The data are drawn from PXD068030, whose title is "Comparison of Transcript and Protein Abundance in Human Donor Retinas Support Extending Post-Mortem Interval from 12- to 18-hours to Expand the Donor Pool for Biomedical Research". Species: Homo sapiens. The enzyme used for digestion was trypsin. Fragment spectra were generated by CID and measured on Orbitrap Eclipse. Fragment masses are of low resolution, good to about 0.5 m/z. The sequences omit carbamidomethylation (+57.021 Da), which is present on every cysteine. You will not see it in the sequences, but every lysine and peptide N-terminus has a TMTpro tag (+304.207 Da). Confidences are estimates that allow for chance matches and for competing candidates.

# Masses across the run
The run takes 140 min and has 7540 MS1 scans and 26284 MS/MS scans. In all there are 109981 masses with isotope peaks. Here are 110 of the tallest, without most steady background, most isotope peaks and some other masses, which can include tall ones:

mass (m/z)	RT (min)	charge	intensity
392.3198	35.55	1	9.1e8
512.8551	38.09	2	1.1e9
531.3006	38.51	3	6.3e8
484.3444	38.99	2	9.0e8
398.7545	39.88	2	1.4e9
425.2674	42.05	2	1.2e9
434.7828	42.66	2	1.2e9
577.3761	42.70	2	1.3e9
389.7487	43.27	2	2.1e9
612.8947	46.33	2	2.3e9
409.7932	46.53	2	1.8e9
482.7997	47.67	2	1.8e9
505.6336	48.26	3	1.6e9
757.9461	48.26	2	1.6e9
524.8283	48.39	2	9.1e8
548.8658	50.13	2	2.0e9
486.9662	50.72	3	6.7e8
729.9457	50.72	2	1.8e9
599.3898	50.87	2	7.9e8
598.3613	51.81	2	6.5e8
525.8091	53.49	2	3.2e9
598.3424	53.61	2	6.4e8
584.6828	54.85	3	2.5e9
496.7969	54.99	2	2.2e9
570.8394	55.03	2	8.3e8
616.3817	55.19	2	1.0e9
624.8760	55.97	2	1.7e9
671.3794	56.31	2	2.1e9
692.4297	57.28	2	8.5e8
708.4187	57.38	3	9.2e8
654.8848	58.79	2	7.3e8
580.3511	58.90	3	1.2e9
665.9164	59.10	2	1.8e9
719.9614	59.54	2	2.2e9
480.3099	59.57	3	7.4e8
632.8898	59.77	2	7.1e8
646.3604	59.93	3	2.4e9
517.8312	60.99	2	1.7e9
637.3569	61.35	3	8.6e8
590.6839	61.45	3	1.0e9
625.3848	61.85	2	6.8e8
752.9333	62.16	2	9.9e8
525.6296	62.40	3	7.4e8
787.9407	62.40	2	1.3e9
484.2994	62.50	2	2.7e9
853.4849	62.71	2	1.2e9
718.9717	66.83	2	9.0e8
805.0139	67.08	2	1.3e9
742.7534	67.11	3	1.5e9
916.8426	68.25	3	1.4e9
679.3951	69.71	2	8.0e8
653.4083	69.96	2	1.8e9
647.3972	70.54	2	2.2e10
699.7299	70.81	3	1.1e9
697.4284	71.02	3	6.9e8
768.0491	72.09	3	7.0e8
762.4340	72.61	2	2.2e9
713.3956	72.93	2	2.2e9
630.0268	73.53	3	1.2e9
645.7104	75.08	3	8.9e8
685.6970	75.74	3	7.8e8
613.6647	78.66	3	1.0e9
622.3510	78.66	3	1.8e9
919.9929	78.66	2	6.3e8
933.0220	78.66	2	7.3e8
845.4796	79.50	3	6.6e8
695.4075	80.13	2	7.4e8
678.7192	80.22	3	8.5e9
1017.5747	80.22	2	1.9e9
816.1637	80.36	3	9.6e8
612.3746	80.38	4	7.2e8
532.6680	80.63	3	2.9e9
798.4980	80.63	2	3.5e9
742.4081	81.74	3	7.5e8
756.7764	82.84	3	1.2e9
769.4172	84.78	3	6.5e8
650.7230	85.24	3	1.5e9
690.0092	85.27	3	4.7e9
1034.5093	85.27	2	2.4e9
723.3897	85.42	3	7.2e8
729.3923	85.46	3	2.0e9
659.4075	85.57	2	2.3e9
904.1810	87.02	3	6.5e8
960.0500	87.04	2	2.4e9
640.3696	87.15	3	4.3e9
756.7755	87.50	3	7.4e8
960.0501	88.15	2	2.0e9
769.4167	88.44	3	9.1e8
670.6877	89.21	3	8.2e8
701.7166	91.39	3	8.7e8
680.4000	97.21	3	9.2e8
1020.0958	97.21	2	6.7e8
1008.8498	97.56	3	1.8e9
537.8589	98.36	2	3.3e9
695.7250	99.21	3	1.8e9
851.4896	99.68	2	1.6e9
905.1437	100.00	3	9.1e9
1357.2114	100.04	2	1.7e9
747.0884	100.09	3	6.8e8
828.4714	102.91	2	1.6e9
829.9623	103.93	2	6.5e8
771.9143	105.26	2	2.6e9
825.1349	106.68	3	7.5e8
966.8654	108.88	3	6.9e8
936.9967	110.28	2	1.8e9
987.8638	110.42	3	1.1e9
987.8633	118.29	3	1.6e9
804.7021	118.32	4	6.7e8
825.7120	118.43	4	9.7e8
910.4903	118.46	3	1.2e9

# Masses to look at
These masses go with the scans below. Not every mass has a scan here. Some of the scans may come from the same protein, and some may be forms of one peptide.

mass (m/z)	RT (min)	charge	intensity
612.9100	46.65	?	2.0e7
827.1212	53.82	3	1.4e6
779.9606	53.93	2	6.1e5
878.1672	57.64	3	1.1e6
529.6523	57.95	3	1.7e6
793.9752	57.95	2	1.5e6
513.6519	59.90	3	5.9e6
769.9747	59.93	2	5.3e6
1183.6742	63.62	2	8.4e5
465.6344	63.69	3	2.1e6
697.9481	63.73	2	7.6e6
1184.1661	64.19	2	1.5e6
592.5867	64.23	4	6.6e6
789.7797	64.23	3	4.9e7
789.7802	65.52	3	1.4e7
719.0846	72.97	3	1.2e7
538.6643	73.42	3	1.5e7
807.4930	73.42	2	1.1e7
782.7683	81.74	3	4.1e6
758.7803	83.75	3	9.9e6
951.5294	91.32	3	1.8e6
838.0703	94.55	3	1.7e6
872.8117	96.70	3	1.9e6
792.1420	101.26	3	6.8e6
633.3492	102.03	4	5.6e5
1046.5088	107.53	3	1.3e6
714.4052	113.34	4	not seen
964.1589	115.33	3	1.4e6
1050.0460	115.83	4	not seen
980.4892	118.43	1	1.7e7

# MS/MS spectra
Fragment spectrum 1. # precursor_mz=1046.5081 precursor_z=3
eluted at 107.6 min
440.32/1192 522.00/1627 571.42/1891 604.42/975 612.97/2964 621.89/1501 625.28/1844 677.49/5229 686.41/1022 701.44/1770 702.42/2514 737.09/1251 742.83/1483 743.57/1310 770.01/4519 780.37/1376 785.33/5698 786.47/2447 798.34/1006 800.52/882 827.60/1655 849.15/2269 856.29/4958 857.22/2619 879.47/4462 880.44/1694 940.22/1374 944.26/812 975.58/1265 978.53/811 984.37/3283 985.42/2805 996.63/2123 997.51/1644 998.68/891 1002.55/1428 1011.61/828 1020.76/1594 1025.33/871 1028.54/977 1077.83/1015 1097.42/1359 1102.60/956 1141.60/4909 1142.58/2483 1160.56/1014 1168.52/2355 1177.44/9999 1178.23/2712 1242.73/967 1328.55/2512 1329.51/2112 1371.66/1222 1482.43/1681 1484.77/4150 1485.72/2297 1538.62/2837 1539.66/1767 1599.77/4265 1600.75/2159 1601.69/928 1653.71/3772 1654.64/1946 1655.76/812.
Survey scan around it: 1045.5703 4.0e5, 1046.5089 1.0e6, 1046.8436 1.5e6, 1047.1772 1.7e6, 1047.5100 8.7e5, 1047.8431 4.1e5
Peptide call: AM(+15.99)GSIVYVTEIDPICALQACMDGFR, probability 0.99
Source protein: Adenosylhomocysteinase 3 (AHCYL2, Q96HN2)
Annotation:
- 1177.44: b19^2
- 785.33: y6
- 856.29: y7
- 1141.60: b8 or b18^2
- 770.01: y13^2
- 879.47: b6
- 1599.77: b12
- 1484.77: b11
- 1653.71: y14
- 984.37: y8
- 1538.62: y13
- 857.22: y7 isotope
- 1328.55: y11
- 786.47: y6 isotope
- 1168.52: y10
- 1485.72: b11 isotope
- 849.15: b13^2
- 1600.75: b12 isotope
- 1329.51: y11 isotope
- 1654.64: y14 isotope
- 625.28: y5
- 1539.66: y13 isotope
- 880.44: b6 isotope
- 1482.43: b24^2
- 827.60: y14^2
- 780.37: b5
- 1097.42: y9
- 1371.66: b10
- 1077.83: b17^2
- 1242.73: b9
- 800.52: b12^2

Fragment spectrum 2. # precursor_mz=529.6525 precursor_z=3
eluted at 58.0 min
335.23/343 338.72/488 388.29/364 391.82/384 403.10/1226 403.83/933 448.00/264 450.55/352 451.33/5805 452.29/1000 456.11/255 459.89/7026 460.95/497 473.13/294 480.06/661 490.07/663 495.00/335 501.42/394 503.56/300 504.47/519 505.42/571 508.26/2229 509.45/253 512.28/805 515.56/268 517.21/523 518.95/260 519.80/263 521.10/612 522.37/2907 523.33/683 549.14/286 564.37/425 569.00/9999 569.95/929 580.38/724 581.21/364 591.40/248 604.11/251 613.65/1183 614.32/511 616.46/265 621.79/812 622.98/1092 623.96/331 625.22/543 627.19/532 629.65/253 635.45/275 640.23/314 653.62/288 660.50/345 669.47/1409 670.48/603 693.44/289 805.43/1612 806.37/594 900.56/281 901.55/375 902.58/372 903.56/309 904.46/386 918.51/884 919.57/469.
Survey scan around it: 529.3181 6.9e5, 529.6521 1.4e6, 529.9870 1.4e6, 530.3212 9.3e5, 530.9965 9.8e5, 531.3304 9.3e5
Peptide call: AQTAELFAK, probability 0.99
Source protein: DnaJ homolog subfamily C member 13 (DNAJC13, O75165)
Annotation:
- 569.00: b8^2
- 459.89: b6^2
- 451.33: y1
- 522.37: y2
- 805.43: b5
- 669.47: y3
- 403.10: b5^2
- 452.29: y1 isotope
- 918.51: b6
- 523.33: y2 isotope
- 670.48: y3 isotope
- 806.37: b5 isotope
- 919.57: b6 isotope

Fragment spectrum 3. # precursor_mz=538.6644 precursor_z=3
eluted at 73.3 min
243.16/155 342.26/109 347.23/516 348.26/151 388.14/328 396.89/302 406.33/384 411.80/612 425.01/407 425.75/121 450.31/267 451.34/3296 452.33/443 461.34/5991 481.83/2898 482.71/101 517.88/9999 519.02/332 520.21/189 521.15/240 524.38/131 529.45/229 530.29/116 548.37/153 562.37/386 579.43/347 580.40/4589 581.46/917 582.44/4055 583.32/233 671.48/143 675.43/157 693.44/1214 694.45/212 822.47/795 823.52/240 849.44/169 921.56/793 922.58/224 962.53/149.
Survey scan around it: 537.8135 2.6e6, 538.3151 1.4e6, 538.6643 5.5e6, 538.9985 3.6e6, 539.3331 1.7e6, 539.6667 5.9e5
Peptide call: FLENLLEK, probability 0.99
Source protein: DnaJ homolog subfamily C member 13 (DNAJC13, O75165)
Annotation:
- 517.88: b6^2
- 580.40: y2
- 451.34: y1
- 693.44: y3
- 581.46: y2 isotope
- 921.56: b5
- 347.23: y3^2
- 562.37: y2-H2O
- 922.58: b5 isotope
- 694.45: b3

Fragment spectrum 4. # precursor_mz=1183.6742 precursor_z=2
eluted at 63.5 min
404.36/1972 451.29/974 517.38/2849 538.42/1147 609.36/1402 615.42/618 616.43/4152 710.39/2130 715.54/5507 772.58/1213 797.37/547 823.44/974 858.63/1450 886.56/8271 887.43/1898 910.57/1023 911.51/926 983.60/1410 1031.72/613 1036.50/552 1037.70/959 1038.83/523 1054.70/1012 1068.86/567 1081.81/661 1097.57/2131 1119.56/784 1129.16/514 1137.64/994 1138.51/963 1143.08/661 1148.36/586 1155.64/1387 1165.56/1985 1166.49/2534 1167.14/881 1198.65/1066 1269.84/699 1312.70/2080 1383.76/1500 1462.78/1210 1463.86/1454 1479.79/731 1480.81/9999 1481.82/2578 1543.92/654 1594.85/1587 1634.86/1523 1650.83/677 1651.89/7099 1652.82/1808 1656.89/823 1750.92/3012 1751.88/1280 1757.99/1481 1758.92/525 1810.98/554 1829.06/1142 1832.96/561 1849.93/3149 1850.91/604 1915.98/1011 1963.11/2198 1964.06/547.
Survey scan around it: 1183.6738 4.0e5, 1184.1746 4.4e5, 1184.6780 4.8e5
Peptide call: VIVVGNPANTNCLTASK, probability 0.99
Source protein: Malate dehydrogenase, cytoplasmic (MDH1, P40925)
Annotation:
- 1480.81: y11
- 886.56: b6
- 1651.89: y13
- 715.54: b4
- 616.43: b3
- 1849.93: y15
- 1750.92: y14
- 517.38: b2
- 1481.82: y11 isotope
- 1963.11: y16
- 1097.57: y7
- 710.39: y4
- 1312.70: y9
- 404.36: b1
- 887.43: b6 isotope
- 1652.82: y13 isotope
- 1594.85: y12
- 1634.86: y13-NH3
- 1383.76: y10 or b11
- 1757.99: b14
- 1463.86: y11-NH3
- 858.63: a6
- 983.60: y6 or b7
- 609.36: y3
- 1751.88: y14 isotope
- 772.58: b5
- 1462.78: y11-H2O
- 538.42: y2
- 1829.06: b15
- 1198.65: y8
- 1054.70: b8
- 1915.98: b16
- 451.29: y1
- 823.44: y5
- 1037.70: b8-NH3
- 1656.89: b13
- 1269.84: b10
- 1543.92: b12
- 1850.91: y15 isotope
- 1832.96: y15-NH3
- 1810.98: b15-H2O
- 1964.06: y16 isotope
- 1758.92: b14 isotope
- 1038.83: b8-NH3 isotope

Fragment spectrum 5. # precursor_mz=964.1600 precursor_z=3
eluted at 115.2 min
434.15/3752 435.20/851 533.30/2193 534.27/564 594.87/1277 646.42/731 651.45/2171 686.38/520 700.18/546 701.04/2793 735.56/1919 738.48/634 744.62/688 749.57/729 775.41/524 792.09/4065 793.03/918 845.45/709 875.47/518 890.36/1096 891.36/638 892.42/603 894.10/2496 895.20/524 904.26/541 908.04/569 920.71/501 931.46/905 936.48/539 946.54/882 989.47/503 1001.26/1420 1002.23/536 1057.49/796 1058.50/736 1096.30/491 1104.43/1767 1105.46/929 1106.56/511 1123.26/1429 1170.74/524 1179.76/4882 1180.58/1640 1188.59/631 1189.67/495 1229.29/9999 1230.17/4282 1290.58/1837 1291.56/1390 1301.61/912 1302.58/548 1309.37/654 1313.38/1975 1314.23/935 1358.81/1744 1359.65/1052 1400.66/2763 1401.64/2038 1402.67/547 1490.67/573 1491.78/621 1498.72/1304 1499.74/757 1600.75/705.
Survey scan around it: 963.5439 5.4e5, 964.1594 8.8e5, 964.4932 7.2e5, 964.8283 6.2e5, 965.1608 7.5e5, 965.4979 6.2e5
Peptide call: YFATGSADALVSLWDVDELVCVR, probability 0.99
Source protein: THO complex subunit 3 (THOC3, Q96J01)
Annotation:
- 1229.29: b20^2
- 1179.76: b19^2
- 792.09: b13-H2O^2
- 434.15: y3
- 701.04: b11^2
- 1400.66: b11
- 894.10: b14^2
- 533.30: y4
- 651.45: b10^2
- 1401.64: b11 isotope
- 735.56: b12-H2O^2
- 1290.58: y10
- 1104.43: y9
- 1358.81: b22^2
- 1123.26: b18^2
- 1001.26: b16^2
- 1291.56: y10 isotope
- 594.87: b9^2
- 890.36: y7
- 1105.46: y9 isotope
- 1301.61: b10
- 931.46: b6
- 435.20: y3 isotope
- 646.42: y5
- 1600.75: b13
- 891.36: y7 isotope
- 1188.59: b9
- 1491.78: y12 isotope
- 1490.67: y12
- 534.27: y4 isotope
- 1302.58: b10 isotope
- 775.41: y6
- 686.38: b3
- 989.47: y8
- 1189.67: b9 isotope

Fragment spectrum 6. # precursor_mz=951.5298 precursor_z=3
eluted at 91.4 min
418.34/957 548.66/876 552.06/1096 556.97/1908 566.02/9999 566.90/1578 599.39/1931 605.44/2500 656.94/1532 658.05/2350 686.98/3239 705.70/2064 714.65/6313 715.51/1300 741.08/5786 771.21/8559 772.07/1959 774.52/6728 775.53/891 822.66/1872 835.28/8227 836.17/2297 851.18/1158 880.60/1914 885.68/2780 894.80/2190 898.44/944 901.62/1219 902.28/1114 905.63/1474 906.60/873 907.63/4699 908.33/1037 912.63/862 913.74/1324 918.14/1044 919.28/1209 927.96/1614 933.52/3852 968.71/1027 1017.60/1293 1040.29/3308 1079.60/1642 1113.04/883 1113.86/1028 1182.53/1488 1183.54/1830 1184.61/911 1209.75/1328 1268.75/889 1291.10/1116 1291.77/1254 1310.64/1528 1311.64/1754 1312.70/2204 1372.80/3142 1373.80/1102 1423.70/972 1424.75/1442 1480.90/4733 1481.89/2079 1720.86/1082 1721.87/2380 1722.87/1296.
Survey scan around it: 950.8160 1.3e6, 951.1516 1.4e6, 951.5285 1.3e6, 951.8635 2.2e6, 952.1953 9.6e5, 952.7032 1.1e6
Peptide call: AMPVAPGPALYPAPAYTPELGLVPR, probability 0.60
Source protein: Tyrosine-protein phosphatase non-receptor type 23 (PTPN23, Q9H3S7), if the peptide is right
Annotation:
- 771.21: b13^2
- 774.52: b5
- 741.08: y14^2
- 1480.90: y14
- 1040.29: y20^2
- 686.98: b11^2
- 1372.80: b11
- 1312.70: y12
- 1481.89: y14 isotope
- 880.60: y8
- 822.66: y15^2
- 656.94: y12^2
- 905.63: y17-H2O^2
- 1209.75: b10
- 1373.80: b11 isotope
- 775.53: b5 isotope

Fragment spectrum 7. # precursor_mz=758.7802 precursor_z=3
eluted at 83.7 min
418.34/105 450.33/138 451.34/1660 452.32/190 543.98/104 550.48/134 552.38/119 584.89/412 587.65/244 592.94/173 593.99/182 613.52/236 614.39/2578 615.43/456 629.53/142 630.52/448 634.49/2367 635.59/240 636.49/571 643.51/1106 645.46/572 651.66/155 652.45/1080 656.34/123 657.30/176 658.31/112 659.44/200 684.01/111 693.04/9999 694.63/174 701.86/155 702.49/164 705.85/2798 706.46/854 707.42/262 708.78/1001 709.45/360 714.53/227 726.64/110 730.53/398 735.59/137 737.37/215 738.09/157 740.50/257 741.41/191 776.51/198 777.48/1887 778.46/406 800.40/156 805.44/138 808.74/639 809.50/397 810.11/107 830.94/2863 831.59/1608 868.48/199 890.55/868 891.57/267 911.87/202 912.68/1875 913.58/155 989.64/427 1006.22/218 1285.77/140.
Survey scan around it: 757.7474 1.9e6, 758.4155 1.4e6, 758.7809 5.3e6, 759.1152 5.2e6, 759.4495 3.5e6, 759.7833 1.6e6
Peptide call: IVIPNEESVVIYYK, probability 0.99
Source protein: Exosome RNA helicase MTR4 (MTREX, P42285)
Annotation:
- 693.04: b10^2
- 830.94: b12^2
- 614.39: y2
- 634.49: b9-H2O^2
- 777.48: y3
- 912.68: b13^2
- 451.34: y1
- 643.51: b9^2
- 890.55: y4
- 615.43: y2 isotope
- 630.52: b3
- 989.64: y5
- 584.89: b8-H2O^2
- 778.46: y3 isotope
- 891.57: y4 isotope
- 740.50: b11-H2O^2
- 452.32: y1 isotope
- 1285.77: b9

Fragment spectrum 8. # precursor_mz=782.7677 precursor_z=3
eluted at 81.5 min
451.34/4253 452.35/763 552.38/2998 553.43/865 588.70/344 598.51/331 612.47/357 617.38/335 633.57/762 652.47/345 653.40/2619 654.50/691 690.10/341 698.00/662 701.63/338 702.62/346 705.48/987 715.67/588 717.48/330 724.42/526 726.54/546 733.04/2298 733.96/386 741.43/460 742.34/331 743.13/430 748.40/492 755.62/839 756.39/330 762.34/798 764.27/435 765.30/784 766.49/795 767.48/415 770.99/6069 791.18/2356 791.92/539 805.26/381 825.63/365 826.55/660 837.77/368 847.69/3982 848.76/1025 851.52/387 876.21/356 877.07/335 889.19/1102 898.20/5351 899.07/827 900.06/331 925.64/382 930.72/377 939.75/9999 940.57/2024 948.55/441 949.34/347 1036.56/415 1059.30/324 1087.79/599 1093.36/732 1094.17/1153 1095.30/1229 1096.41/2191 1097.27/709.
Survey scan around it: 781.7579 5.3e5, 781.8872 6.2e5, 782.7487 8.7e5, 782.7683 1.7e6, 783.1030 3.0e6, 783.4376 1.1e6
Peptide call: LGVMPAYSAAEDALTTK, probability 0.90
Source protein: Ketimine reductase mu-crystallin (CRYM, Q14894)
Annotation:
- 939.75: b16-H2O^2
- 898.20: b15^2
- 451.34: y1
- 847.69: b14^2
- 552.38: y2
- 653.40: y3
- 791.18: b13^2
- 889.19: b15-H2O^2
- 705.48: b4
- 553.43: y2 isotope
- 755.62: b12^2
- 766.49: y4
- 452.35: y1 isotope
- 654.50: y3 isotope
- 767.48: y4 isotope
- 1036.56: b7
- 612.47: y9^2

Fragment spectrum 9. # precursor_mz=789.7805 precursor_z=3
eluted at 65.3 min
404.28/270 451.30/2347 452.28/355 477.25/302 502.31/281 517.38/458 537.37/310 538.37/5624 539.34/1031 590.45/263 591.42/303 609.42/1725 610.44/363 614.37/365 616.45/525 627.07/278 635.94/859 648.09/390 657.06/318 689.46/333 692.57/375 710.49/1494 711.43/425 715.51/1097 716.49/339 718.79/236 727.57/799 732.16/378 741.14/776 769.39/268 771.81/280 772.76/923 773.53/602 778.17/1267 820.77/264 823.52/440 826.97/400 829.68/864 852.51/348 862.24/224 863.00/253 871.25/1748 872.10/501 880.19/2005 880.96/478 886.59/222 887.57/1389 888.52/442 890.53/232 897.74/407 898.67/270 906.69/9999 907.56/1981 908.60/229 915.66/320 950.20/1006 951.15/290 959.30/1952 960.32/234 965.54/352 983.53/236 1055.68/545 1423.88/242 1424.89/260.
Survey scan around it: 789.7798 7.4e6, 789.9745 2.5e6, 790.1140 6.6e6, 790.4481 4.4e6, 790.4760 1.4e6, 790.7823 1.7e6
Compared with scan 4, the neutral mass is about 0.99 Da heavier. The peaks in common include that scan's b2, b3, b4, y1, y2, y3, y4 and y5.
Peptide call: VIVVGN(+0.98)PANTNCLTASK, probability 0.75
Source protein: Malate dehydrogenase, cytoplasmic (MDH1, P40925), if the peptide is right
Annotation:
- 906.69: b15-H2O^2
- 538.37: y2
- 451.30: y1
- 880.19: b14^2
- 959.30: b16^2
- 871.25: b14-H2O^2
- 609.42: y3
- 710.49: y4
- 887.57: b6
- 715.51: b4
- 539.34: y2 isotope
- 950.20: b16-H2O^2
- 829.68: b13^2
- 635.94: b10^2
- 741.14: y11^2
- 1055.68: b8
- 616.45: b3
- 517.38: b2
- 888.52: b6 isotope
- 823.52: y5
- 711.43: y4 isotope
- 826.97: y13^2
- 610.44: y3 isotope
- 452.28: y1 isotope
- 965.54: y6-H2O
- 716.49: b4 isotope
- 915.66: b15^2
- 657.06: y9^2
- 404.28: b1
- 983.53: y6

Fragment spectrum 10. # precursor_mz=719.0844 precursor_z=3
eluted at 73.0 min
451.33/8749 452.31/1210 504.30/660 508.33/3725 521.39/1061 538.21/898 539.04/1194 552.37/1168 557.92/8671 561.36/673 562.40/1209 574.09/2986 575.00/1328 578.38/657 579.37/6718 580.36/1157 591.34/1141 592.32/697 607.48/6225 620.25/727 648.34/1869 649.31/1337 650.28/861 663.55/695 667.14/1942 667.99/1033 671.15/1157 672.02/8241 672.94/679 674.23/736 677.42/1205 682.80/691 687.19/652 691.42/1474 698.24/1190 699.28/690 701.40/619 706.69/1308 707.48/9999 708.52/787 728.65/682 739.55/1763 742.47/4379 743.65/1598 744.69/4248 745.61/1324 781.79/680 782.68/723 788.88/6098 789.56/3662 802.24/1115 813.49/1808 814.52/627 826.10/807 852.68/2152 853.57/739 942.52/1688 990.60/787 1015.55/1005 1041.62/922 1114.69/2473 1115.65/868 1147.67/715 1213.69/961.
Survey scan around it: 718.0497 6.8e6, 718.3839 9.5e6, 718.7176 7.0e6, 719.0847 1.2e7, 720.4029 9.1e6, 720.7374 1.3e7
Peptide call: AANLNNLVVEAYQK, probability 0.99
Source protein: Integrin beta-8 (ITGB8, P26012)
Annotation:
- 707.48: b11^2
- 451.33: y1
- 557.92: b8^2
- 672.02: b10^2
- 579.37: y2
- 607.48: b9^2
- 788.88: b12^2
- 742.47: y3
- 508.33: b7^2
- 1114.69: b8
- 813.49: y4
- 942.52: y5
- 743.65: y3 isotope
- 452.31: y1 isotope
- 580.36: y2 isotope
- 521.39: y6^2
- 1015.55: b7
- 1213.69: b9
- 1041.62: y6
- 1115.65: b8 isotope
- 814.52: y4 isotope

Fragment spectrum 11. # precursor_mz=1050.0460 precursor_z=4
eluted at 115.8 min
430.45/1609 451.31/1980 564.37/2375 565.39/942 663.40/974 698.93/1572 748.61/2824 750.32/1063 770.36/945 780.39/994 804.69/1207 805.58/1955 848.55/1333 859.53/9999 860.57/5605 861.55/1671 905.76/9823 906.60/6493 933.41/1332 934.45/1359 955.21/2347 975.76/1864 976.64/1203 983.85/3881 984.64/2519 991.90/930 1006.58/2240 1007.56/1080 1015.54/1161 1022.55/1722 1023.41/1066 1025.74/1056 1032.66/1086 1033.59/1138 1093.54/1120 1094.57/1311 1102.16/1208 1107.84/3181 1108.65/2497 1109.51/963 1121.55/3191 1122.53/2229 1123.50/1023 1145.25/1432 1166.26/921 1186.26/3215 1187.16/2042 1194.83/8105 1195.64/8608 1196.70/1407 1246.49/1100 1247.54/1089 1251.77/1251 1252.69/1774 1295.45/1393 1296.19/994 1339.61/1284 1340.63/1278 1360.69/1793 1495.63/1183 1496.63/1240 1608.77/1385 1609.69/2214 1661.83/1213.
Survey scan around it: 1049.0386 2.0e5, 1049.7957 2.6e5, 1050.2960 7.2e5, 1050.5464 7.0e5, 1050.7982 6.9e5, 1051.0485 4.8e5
Peptide call: GTPEGEFVSMGVISDGNSYGVPDDLLYSFPVVIK, probability 0.99
Source protein: Malate dehydrogenase, cytoplasmic (MDH1, P40925)
Annotation:
- 859.53: y5
- 1194.83: b21^2
- 860.57: y5 isotope
- 983.85: y15^2
- 1121.55: b8
- 564.37: y2
- 955.21: y14^2
- 1006.58: y6
- 1122.53: b8 isotope
- 451.31: y1
- 1022.55: b7
- 430.45: y5^2
- 1145.25: b20^2
- 1295.45: y21^2
- 1608.77: b13
- 1339.61: b10
- 1340.63: b10 isotope
- 1251.77: y20^2
- 1661.83: y28^2
- 1495.63: b12 or y25^2
- 1093.54: a8 or y7
- 1007.56: y6 isotope
- 1023.41: b7 isotope
- 663.40: y3
- 565.39: y2 isotope

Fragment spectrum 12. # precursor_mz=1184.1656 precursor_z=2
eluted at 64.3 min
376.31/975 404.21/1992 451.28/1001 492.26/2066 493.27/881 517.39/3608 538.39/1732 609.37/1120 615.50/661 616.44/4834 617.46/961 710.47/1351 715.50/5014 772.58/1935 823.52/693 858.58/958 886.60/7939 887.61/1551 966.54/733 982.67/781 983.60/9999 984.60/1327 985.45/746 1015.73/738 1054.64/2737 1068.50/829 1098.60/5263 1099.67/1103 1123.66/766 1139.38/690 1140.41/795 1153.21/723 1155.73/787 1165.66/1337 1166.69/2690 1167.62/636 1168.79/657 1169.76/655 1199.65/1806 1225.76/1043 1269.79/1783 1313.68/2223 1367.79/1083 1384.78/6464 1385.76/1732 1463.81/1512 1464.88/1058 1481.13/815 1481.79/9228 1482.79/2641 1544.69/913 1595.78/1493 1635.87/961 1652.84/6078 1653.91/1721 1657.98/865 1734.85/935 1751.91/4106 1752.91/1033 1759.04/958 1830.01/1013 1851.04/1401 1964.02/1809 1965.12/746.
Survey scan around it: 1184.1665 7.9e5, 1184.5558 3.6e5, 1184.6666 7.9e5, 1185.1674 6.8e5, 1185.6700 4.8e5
Against scan 4, the neutral mass is about 0.98 Da heavier. Shared peaks include that scan's b6, b8, b10, y1, y2, y3, y4 and y5.
Peptide call: VIVVGNPANTN(+0.98)CLTASK, probability 0.99
Source protein: Malate dehydrogenase, cytoplasmic (MDH1, P40925)
Annotation:
- 983.60: y6 or b7
- 1481.79: y11
- 886.60: b6
- 1384.78: y10 or b11
- 1652.84: y13
- 1098.60: y7
- 715.50: b4
- 616.44: b3
- 1751.91: y14
- 517.39: b2
- 1054.64: b8
- 1482.79: y11 isotope
- 1313.68: y9
- 404.21: b1
- 772.58: b5
- 1964.02: y16
- 1199.65: y8
- 1269.79: b10
- 538.39: y2
- 1653.91: y13 isotope
- 887.61: b6 isotope
- 1463.81: y11-H2O
- 1595.78: y12
- 1851.04: y15
- 710.47: y4
- 609.37: y3
- 1099.67: y7 isotope
- 1367.79: b11-NH3
- 1464.88: y11-H2O isotope
- 1752.91: y14 isotope
- 1830.01: b15
- 451.28: y1
- 376.31: a1
- 617.46: b3 isotope
- 1635.87: y13-NH3
- 858.58: a6
- 1759.04: b14
- 1734.85: y14-NH3
- 1544.69: b12
- 1657.98: b13
- 982.67: y16^2
- 1965.12: y16 isotope
- 823.52: y5
- 1168.79: b9

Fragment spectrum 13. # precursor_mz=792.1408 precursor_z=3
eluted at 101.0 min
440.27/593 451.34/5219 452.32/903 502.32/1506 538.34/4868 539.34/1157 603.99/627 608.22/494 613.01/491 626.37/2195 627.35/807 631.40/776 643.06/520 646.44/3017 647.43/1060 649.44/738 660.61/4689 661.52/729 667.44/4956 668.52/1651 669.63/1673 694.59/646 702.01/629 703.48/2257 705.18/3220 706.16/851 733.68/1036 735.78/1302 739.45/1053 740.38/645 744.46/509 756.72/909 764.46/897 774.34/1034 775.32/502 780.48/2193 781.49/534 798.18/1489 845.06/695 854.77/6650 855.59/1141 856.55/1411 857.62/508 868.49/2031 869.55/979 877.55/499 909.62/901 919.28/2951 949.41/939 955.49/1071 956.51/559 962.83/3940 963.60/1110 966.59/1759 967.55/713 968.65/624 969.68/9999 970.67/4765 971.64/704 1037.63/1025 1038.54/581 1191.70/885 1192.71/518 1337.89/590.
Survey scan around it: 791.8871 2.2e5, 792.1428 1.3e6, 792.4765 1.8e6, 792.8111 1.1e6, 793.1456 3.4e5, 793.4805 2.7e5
Peptide call: DLLPLLPGTIAGEIESK, probability 0.99
Source protein: Integrin beta-8 (ITGB8, P26012)
Annotation:
- 969.68: b6
- 854.77: b14^2
- 451.34: y1
- 667.44: y3
- 538.34: y2
- 970.67: b6 isotope
- 660.61: b10-H2O^2
- 962.83: b16^2
- 705.18: b11^2
- 646.44: b3
- 919.28: b15^2
- 703.48: y11^2
- 626.37: y9^2
- 780.48: y4
- 966.59: y6
- 669.63: b10^2
- 668.52: y3 isotope
- 798.18: b13^2
- 856.55: b5
- 539.34: y2 isotope
- 647.43: b3 isotope
- 733.68: b12^2
- 1037.63: y7
- 452.32: y1 isotope
- 909.62: y5
- 649.44: y3-H2O
- 967.55: y6 isotope
- 694.59: y11-H2O^2
- 603.99: b9-H2O^2
- 1337.89: b10
- 1038.54: y7 isotope
- 781.49: y4 isotope
- 857.62: b5 isotope
- 613.01: b9^2

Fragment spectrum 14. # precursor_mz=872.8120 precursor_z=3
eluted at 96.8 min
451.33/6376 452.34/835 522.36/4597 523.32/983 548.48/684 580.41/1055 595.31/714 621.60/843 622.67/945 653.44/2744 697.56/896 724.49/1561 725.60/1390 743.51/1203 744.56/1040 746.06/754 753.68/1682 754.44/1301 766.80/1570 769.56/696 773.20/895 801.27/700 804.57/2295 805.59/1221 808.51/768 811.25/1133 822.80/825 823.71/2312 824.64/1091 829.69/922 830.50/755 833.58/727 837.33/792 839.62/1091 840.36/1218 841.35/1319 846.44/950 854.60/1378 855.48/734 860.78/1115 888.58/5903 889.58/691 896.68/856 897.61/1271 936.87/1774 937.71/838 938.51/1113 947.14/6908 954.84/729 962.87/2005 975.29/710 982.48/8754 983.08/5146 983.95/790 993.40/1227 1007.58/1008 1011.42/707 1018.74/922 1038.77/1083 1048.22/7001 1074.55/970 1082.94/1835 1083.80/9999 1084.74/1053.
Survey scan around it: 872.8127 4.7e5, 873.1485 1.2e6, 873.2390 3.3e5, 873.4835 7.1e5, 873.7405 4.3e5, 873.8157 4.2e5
Peptide call: VENQLDFQDITSVVAMAK, probability 0.90
Source protein: Synapsin-3 (SYN3, O14994)
Annotation:
- 1083.80: b17^2
- 982.48: b15^2
- 1048.22: b16^2
- 947.14: b14^2
- 451.33: y1
- 888.58: b5
- 522.36: y2
- 653.44: y3
- 804.57: b11^2
- 724.49: y4
- 897.61: b13^2
- 523.32: y2 isotope
- 697.56: b9^2
- 452.34: y1 isotope
- 889.58: b5 isotope

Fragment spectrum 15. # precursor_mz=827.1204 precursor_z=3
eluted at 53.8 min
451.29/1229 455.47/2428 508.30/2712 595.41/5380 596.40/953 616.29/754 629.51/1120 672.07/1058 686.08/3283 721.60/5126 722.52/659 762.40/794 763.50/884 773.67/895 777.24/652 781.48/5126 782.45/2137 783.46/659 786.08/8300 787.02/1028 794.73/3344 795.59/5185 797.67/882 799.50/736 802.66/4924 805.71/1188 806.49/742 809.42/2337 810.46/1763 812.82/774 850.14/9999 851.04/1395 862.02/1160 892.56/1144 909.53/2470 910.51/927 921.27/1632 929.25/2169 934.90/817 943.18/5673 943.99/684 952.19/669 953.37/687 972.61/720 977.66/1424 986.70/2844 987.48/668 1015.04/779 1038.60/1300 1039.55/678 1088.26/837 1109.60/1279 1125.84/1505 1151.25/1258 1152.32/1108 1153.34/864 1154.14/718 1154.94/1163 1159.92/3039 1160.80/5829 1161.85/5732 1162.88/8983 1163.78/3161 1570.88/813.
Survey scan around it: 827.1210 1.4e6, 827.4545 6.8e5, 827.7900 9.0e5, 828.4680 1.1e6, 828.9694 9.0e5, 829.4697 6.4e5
Peptide call: GKDTSCLAEQWSGK, probability 0.99
Source protein: Protein canopy homolog 3 (CNPY3, Q9BT09)
Annotation:
- 850.14: b10^2
- 786.08: y11^2 or b9^2
- 943.18: b11^2
- 595.41: y3
- 721.60: b8^2
- 781.48: y4
- 686.08: b7^2
- 986.70: b12^2
- 508.30: y2
- 909.53: y5
- 455.47: b3^2 or y5^2
- 782.45: y4 isotope
- 977.66: b12-H2O^2
- 1038.60: y6
- 1109.60: y7
- 451.29: y1
- 892.56: b3-NH3 or y5-NH3
- 629.51: b6^2
- 596.40: y3 isotope
- 910.51: y5 isotope
- 763.50: y4-H2O
- 1570.88: b9 or y11
- 1015.04: b13^2
- 1039.55: y6 isotope

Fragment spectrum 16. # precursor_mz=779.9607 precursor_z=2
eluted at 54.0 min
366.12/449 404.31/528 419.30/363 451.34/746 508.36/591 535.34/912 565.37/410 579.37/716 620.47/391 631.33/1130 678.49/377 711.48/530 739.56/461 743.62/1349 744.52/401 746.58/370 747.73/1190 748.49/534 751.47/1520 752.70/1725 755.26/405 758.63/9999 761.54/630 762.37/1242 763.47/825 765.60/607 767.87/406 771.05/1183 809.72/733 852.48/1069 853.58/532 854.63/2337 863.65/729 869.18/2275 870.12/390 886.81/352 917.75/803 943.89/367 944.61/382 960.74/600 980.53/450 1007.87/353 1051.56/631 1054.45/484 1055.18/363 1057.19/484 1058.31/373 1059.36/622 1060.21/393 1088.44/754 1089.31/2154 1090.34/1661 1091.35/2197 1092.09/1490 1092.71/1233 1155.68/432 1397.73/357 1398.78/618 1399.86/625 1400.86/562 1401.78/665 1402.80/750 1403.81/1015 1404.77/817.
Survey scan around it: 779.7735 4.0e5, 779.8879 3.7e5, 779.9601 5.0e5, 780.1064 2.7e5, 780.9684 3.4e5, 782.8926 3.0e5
Peptide call: VENFSVAGK, probability 0.99
Source protein: Stonin-1 (STON1, Q9Y6Q2)
Annotation:
- 771.05: prec-H2O^2
- 451.34: y1
- 579.37: y3
- 1051.56: b7
- 765.60: y5
- 508.36: y2
- 404.31: b1
- 980.53: b6
- 1155.68: y8
- 678.49: y4

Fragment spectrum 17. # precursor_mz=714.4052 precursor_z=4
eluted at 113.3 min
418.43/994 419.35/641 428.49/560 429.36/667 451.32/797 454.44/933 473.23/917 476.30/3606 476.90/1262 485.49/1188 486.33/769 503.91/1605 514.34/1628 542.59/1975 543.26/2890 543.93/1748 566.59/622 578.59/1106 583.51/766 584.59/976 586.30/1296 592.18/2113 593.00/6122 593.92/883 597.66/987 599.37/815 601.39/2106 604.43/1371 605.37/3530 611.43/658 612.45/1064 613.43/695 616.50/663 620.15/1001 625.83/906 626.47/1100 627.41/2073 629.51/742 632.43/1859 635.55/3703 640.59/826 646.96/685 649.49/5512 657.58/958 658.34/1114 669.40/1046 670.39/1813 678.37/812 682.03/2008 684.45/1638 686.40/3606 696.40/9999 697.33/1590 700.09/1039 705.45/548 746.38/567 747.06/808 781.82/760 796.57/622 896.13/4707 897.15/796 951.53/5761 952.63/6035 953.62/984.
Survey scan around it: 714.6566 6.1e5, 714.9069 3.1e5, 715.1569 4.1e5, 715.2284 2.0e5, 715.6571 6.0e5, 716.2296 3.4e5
Peptide call: ALLYAAVQEVEAGNGIPELPQLVR, probability 0.85
Source protein: Tyrosine-protein phosphatase non-receptor type 23 (PTPN23, Q9H3S7)
Annotation:
- 952.63: b16^2
- 951.53: y8
- 896.13: b15^2
- 476.30: y8^2
- 612.45: y5
- 747.06: y14^2
- 646.96: y12^2
- 796.57: y15^2

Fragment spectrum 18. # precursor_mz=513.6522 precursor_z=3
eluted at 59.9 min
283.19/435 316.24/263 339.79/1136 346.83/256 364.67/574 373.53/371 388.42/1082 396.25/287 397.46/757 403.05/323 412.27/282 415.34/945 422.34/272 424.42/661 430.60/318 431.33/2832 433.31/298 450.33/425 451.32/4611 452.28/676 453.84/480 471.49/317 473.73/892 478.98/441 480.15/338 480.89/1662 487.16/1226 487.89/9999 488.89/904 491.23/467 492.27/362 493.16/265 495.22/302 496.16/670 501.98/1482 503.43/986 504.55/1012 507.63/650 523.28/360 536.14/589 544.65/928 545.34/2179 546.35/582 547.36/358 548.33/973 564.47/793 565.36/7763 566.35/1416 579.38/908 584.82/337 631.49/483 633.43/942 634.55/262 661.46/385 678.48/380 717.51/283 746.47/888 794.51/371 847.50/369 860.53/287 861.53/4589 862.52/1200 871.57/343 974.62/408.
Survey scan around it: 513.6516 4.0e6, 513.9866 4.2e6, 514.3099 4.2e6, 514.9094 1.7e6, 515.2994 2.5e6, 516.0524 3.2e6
Peptide call: QLSLDINK, probability 0.99
Source protein: Bromodomain-containing protein 2 (BRD2, P25440) (or a close relative)
Annotation:
- 487.89: b6^2
- 565.36: y2
- 451.32: y1
- 861.53: b5
- 431.33: b5^2
- 566.35: y2 isotope
- 862.52: b5 isotope
- 339.79: y3^2
- 388.42: y4-H2O^2
- 548.33: y2-NH3
- 633.43: b3
- 746.47: b4
- 452.28: y1 isotope
- 453.84: y5^2
- 974.62: b6
- 661.46: y3-NH3
- 678.48: y3
- 634.55: b3 isotope

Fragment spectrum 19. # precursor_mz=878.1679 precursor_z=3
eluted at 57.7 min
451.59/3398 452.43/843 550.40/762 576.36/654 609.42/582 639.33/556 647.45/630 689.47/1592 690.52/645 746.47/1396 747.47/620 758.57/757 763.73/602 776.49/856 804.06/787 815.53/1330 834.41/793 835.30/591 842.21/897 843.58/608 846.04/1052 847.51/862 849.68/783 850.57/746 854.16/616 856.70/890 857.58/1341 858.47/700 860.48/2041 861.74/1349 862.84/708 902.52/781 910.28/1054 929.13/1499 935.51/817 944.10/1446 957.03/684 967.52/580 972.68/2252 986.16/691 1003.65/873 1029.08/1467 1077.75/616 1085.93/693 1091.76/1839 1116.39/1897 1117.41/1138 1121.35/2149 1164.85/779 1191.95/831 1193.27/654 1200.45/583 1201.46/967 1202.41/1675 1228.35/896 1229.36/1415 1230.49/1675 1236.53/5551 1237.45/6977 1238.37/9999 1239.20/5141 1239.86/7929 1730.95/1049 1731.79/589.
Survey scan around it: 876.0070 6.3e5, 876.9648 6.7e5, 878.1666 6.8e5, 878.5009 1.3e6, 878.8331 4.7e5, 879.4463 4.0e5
Peptide call: SALLSVQYSSTSSDRPVVK, probability 0.99
Source protein: Hepatic and glial cell adhesion molecule (HEPACAM, Q14CZ8)
Annotation:
- 451.59: y1
- 972.68: y15^2
- 1121.35: y18^2
- 1091.76: b18^2
- 689.47: b4
- 929.13: y14^2
- 1029.08: y16^2
- 944.10: b15^2
- 746.47: y4
- 815.53: y12^2
- 1730.95: b14
- 1003.65: b7
- 847.51: a6
- 776.49: b5
- 452.43: y1 isotope
- 1191.95: y8
- 902.52: y5
- 550.40: y2
- 758.57: b5-H2O
- 1085.93: y17^2
- 576.36: b3
- 747.47: y4 isotope
- 1731.79: b14 isotope

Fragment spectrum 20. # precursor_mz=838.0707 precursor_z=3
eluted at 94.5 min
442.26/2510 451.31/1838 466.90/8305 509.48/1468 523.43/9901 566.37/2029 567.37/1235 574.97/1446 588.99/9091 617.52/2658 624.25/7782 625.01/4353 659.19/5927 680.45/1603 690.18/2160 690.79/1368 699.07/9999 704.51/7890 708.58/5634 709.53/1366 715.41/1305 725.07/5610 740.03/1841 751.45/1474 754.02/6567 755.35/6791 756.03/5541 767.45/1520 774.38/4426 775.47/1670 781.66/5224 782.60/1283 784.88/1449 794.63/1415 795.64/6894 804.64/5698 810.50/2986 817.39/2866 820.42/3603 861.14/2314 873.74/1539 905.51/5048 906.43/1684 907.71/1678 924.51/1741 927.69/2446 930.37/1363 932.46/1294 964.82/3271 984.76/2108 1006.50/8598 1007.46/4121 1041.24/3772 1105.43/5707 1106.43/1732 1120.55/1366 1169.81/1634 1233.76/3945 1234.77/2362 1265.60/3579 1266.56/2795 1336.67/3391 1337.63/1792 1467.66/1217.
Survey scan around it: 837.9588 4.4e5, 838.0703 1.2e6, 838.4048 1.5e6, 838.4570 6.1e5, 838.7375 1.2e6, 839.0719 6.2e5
Peptide call: DIFHDLMACVTMDNLQER, probability 0.99
Source protein: SLIT-ROBO Rho GTPase-activating protein 2 (SRGAP2, O75044)
Annotation:
- 523.43: b6^2
- 588.99: b7^2
- 1006.50: y8
- 466.90: b5^2
- 704.51: b9^2
- 754.02: b10^2
- 1105.43: y9 or b16^2
- 804.64: b11^2
- 905.51: y7
- 774.38: y6
- 1007.46: y8 isotope
- 1041.24: b15^2
- 1265.60: y10
- 1336.67: y11
- 817.39: b4
- 1266.56: y10 isotope
- 927.69: b13^2
- 861.14: b12-H2O^2
- 984.76: b14^2
- 1337.63: y11 isotope
- 906.43: y7 isotope
- 775.47: y6 isotope
- 1169.81: b17^2
- 680.45: b3
- 932.46: b5
- 1467.66: y12

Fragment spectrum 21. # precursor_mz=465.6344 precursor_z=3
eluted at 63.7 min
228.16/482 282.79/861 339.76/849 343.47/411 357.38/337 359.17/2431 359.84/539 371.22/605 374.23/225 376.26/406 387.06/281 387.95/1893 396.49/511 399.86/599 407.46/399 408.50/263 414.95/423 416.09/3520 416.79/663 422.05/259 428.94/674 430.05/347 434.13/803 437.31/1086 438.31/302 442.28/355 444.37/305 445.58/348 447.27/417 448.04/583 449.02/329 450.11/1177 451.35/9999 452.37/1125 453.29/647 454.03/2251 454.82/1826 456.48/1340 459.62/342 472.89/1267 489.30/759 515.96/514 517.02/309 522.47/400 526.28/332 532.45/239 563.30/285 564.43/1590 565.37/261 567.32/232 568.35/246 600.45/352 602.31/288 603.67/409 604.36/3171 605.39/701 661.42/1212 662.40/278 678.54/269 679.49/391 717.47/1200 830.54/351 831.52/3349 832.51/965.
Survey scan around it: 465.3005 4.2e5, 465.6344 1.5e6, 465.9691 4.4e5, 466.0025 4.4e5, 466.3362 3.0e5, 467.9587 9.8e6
Peptide call: ALDINIK, probability 0.85 or ALDLNLK, probability 0.15
Source protein: Cytochrome b-c1 complex subunit 7 (UQCRB, P14927) (or a close relative)
Annotation for the leading candidate:
- 451.35: y1
- 416.09: b5^2
- 831.52: b5
- 604.36: b3
- 359.17: b4^2
- 454.03: y5^2
- 564.43: y2
- 472.89: b6^2
- 661.42: y3-NH3
- 717.47: b4
- 452.37: y1 isotope
- 832.51: b5 isotope
- 282.79: y2^2
- 339.76: y3^2
- 489.30: b2
- 605.39: b3 isotope
- 376.26: b1
- 662.40: y3-NH3 isotope
- 678.54: y3
- 565.37: y2 isotope

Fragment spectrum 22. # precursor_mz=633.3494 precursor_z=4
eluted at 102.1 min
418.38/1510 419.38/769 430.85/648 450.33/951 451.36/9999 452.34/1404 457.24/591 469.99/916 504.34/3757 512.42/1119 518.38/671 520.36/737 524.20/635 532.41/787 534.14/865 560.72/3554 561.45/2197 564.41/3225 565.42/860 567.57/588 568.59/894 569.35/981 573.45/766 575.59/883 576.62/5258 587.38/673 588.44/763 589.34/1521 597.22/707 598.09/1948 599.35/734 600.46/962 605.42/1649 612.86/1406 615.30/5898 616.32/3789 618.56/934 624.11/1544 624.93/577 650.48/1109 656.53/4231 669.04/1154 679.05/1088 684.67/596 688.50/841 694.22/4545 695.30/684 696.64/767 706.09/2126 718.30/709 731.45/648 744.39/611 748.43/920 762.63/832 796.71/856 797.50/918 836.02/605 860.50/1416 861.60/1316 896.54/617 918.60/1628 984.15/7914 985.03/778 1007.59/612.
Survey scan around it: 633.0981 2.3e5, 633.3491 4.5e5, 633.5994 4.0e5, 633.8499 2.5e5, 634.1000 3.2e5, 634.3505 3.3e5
Peptide call: AELLEFLESQQENMIK, probability 0.99
Source protein: DnaJ homolog subfamily C member 13 (DNAJC13, O75165)
Annotation:
- 451.36: y1
- 984.15: b14^2
- 564.41: y2
- 706.09: y9^2
- 598.09: y7^2
- 918.60: b13^2
- 860.50: b5
- 452.34: y1 isotope
- 669.04: b9^2
- 600.46: b3-H2O
- 618.56: b3
- 469.99: y5^2
- 565.42: y2 isotope
- 762.63: y10^2
- 731.45: b4
- 1007.59: b6
- 836.02: y11^2

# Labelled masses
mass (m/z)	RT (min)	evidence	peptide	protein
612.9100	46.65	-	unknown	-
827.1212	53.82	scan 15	GKDTSCLAEQWSGK	CNPY3
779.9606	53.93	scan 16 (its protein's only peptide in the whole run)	VENFSVAGK	STON1 (rests on one peptide)
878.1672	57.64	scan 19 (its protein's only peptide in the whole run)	SALLSVQYSSTSSDRPVVK	HEPACAM (rests on one peptide)
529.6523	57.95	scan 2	AQTAELFAK	DNAJC13
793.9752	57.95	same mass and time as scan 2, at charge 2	AQTAELFAK	DNAJC13
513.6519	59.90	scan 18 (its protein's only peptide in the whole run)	QLSLDINK	BRD2 (or a close relative) (rests on one peptide)
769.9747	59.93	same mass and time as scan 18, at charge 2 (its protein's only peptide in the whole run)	QLSLDINK	BRD2 (or a close relative) (rests on one peptide)
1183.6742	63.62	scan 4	VIVVGNPANTNCLTASK	MDH1
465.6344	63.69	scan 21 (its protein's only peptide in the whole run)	ALDINIK	UQCRB (or a close relative) (rests on one peptide)
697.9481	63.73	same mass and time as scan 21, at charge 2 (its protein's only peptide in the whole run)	ALDINIK	UQCRB (or a close relative) (rests on one peptide)
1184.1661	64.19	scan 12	VIVVGNPANTN(+0.98)CLTASK	MDH1
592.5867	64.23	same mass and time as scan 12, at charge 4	VIVVGNPANTN(+0.98)CLTASK	MDH1
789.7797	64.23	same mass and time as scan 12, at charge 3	VIVVGNPANTN(+0.98)CLTASK	MDH1
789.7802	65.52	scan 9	VIVVGN(+0.98)PANTNCLTASK (uncertain)	MDH1, if the peptide is right
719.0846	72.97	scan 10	AANLNNLVVEAYQK	ITGB8
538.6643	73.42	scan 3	FLENLLEK	DNAJC13
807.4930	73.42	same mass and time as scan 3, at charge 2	FLENLLEK	DNAJC13
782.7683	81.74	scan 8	LGVMPAYSAAEDALTTK	CRYM
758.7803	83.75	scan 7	IVIPNEESVVIYYK	MTREX
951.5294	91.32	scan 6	AMPVAPGPALYPAPAYTPELGLVPR (uncertain)	PTPN23, if the peptide is right
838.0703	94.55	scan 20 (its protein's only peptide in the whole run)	DIFHDLMACVTMDNLQER	SRGAP2 (rests on one peptide)
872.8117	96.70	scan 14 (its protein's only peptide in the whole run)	VENQLDFQDITSVVAMAK	SYN3 (rests on one peptide)
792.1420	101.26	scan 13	DLLPLLPGTIAGEIESK	ITGB8
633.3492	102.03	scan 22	AELLEFLESQQENMIK	DNAJC13
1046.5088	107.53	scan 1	AM(+15.99)GSIVYVTEIDPICALQACMDGFR	AHCYL2
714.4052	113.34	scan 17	ALLYAAVQEVEAGNGIPELPQLVR	PTPN23
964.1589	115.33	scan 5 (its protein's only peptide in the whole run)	YFATGSADALVSLWDVDELVCVR	THOC3 (rests on one peptide)
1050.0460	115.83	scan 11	GTPEGEFVSMGVISDGNSYGVPDDLLYSFPVVIK	MDH1
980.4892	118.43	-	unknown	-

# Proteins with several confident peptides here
- Scans 2, 3 and 22: 3 peptides of DnaJ homolog subfamily C member 13 (DNAJC13, O75165). These scans cover residues 507-514, 1650-1665 and 1873-1881 of its 2243 residues.
- Scans 4, 11 and 12: 2 peptides of Malate dehydrogenase, cytoplasmic (MDH1, P40925). These scans cover residues 126-142 and 260-293 of its 334 residues. Scan 9 may belong here too.
- Scans 10 and 13: 2 peptides of Integrin beta-8 (ITGB8, P26012). These scans cover residues 353-383 of its 769 residues.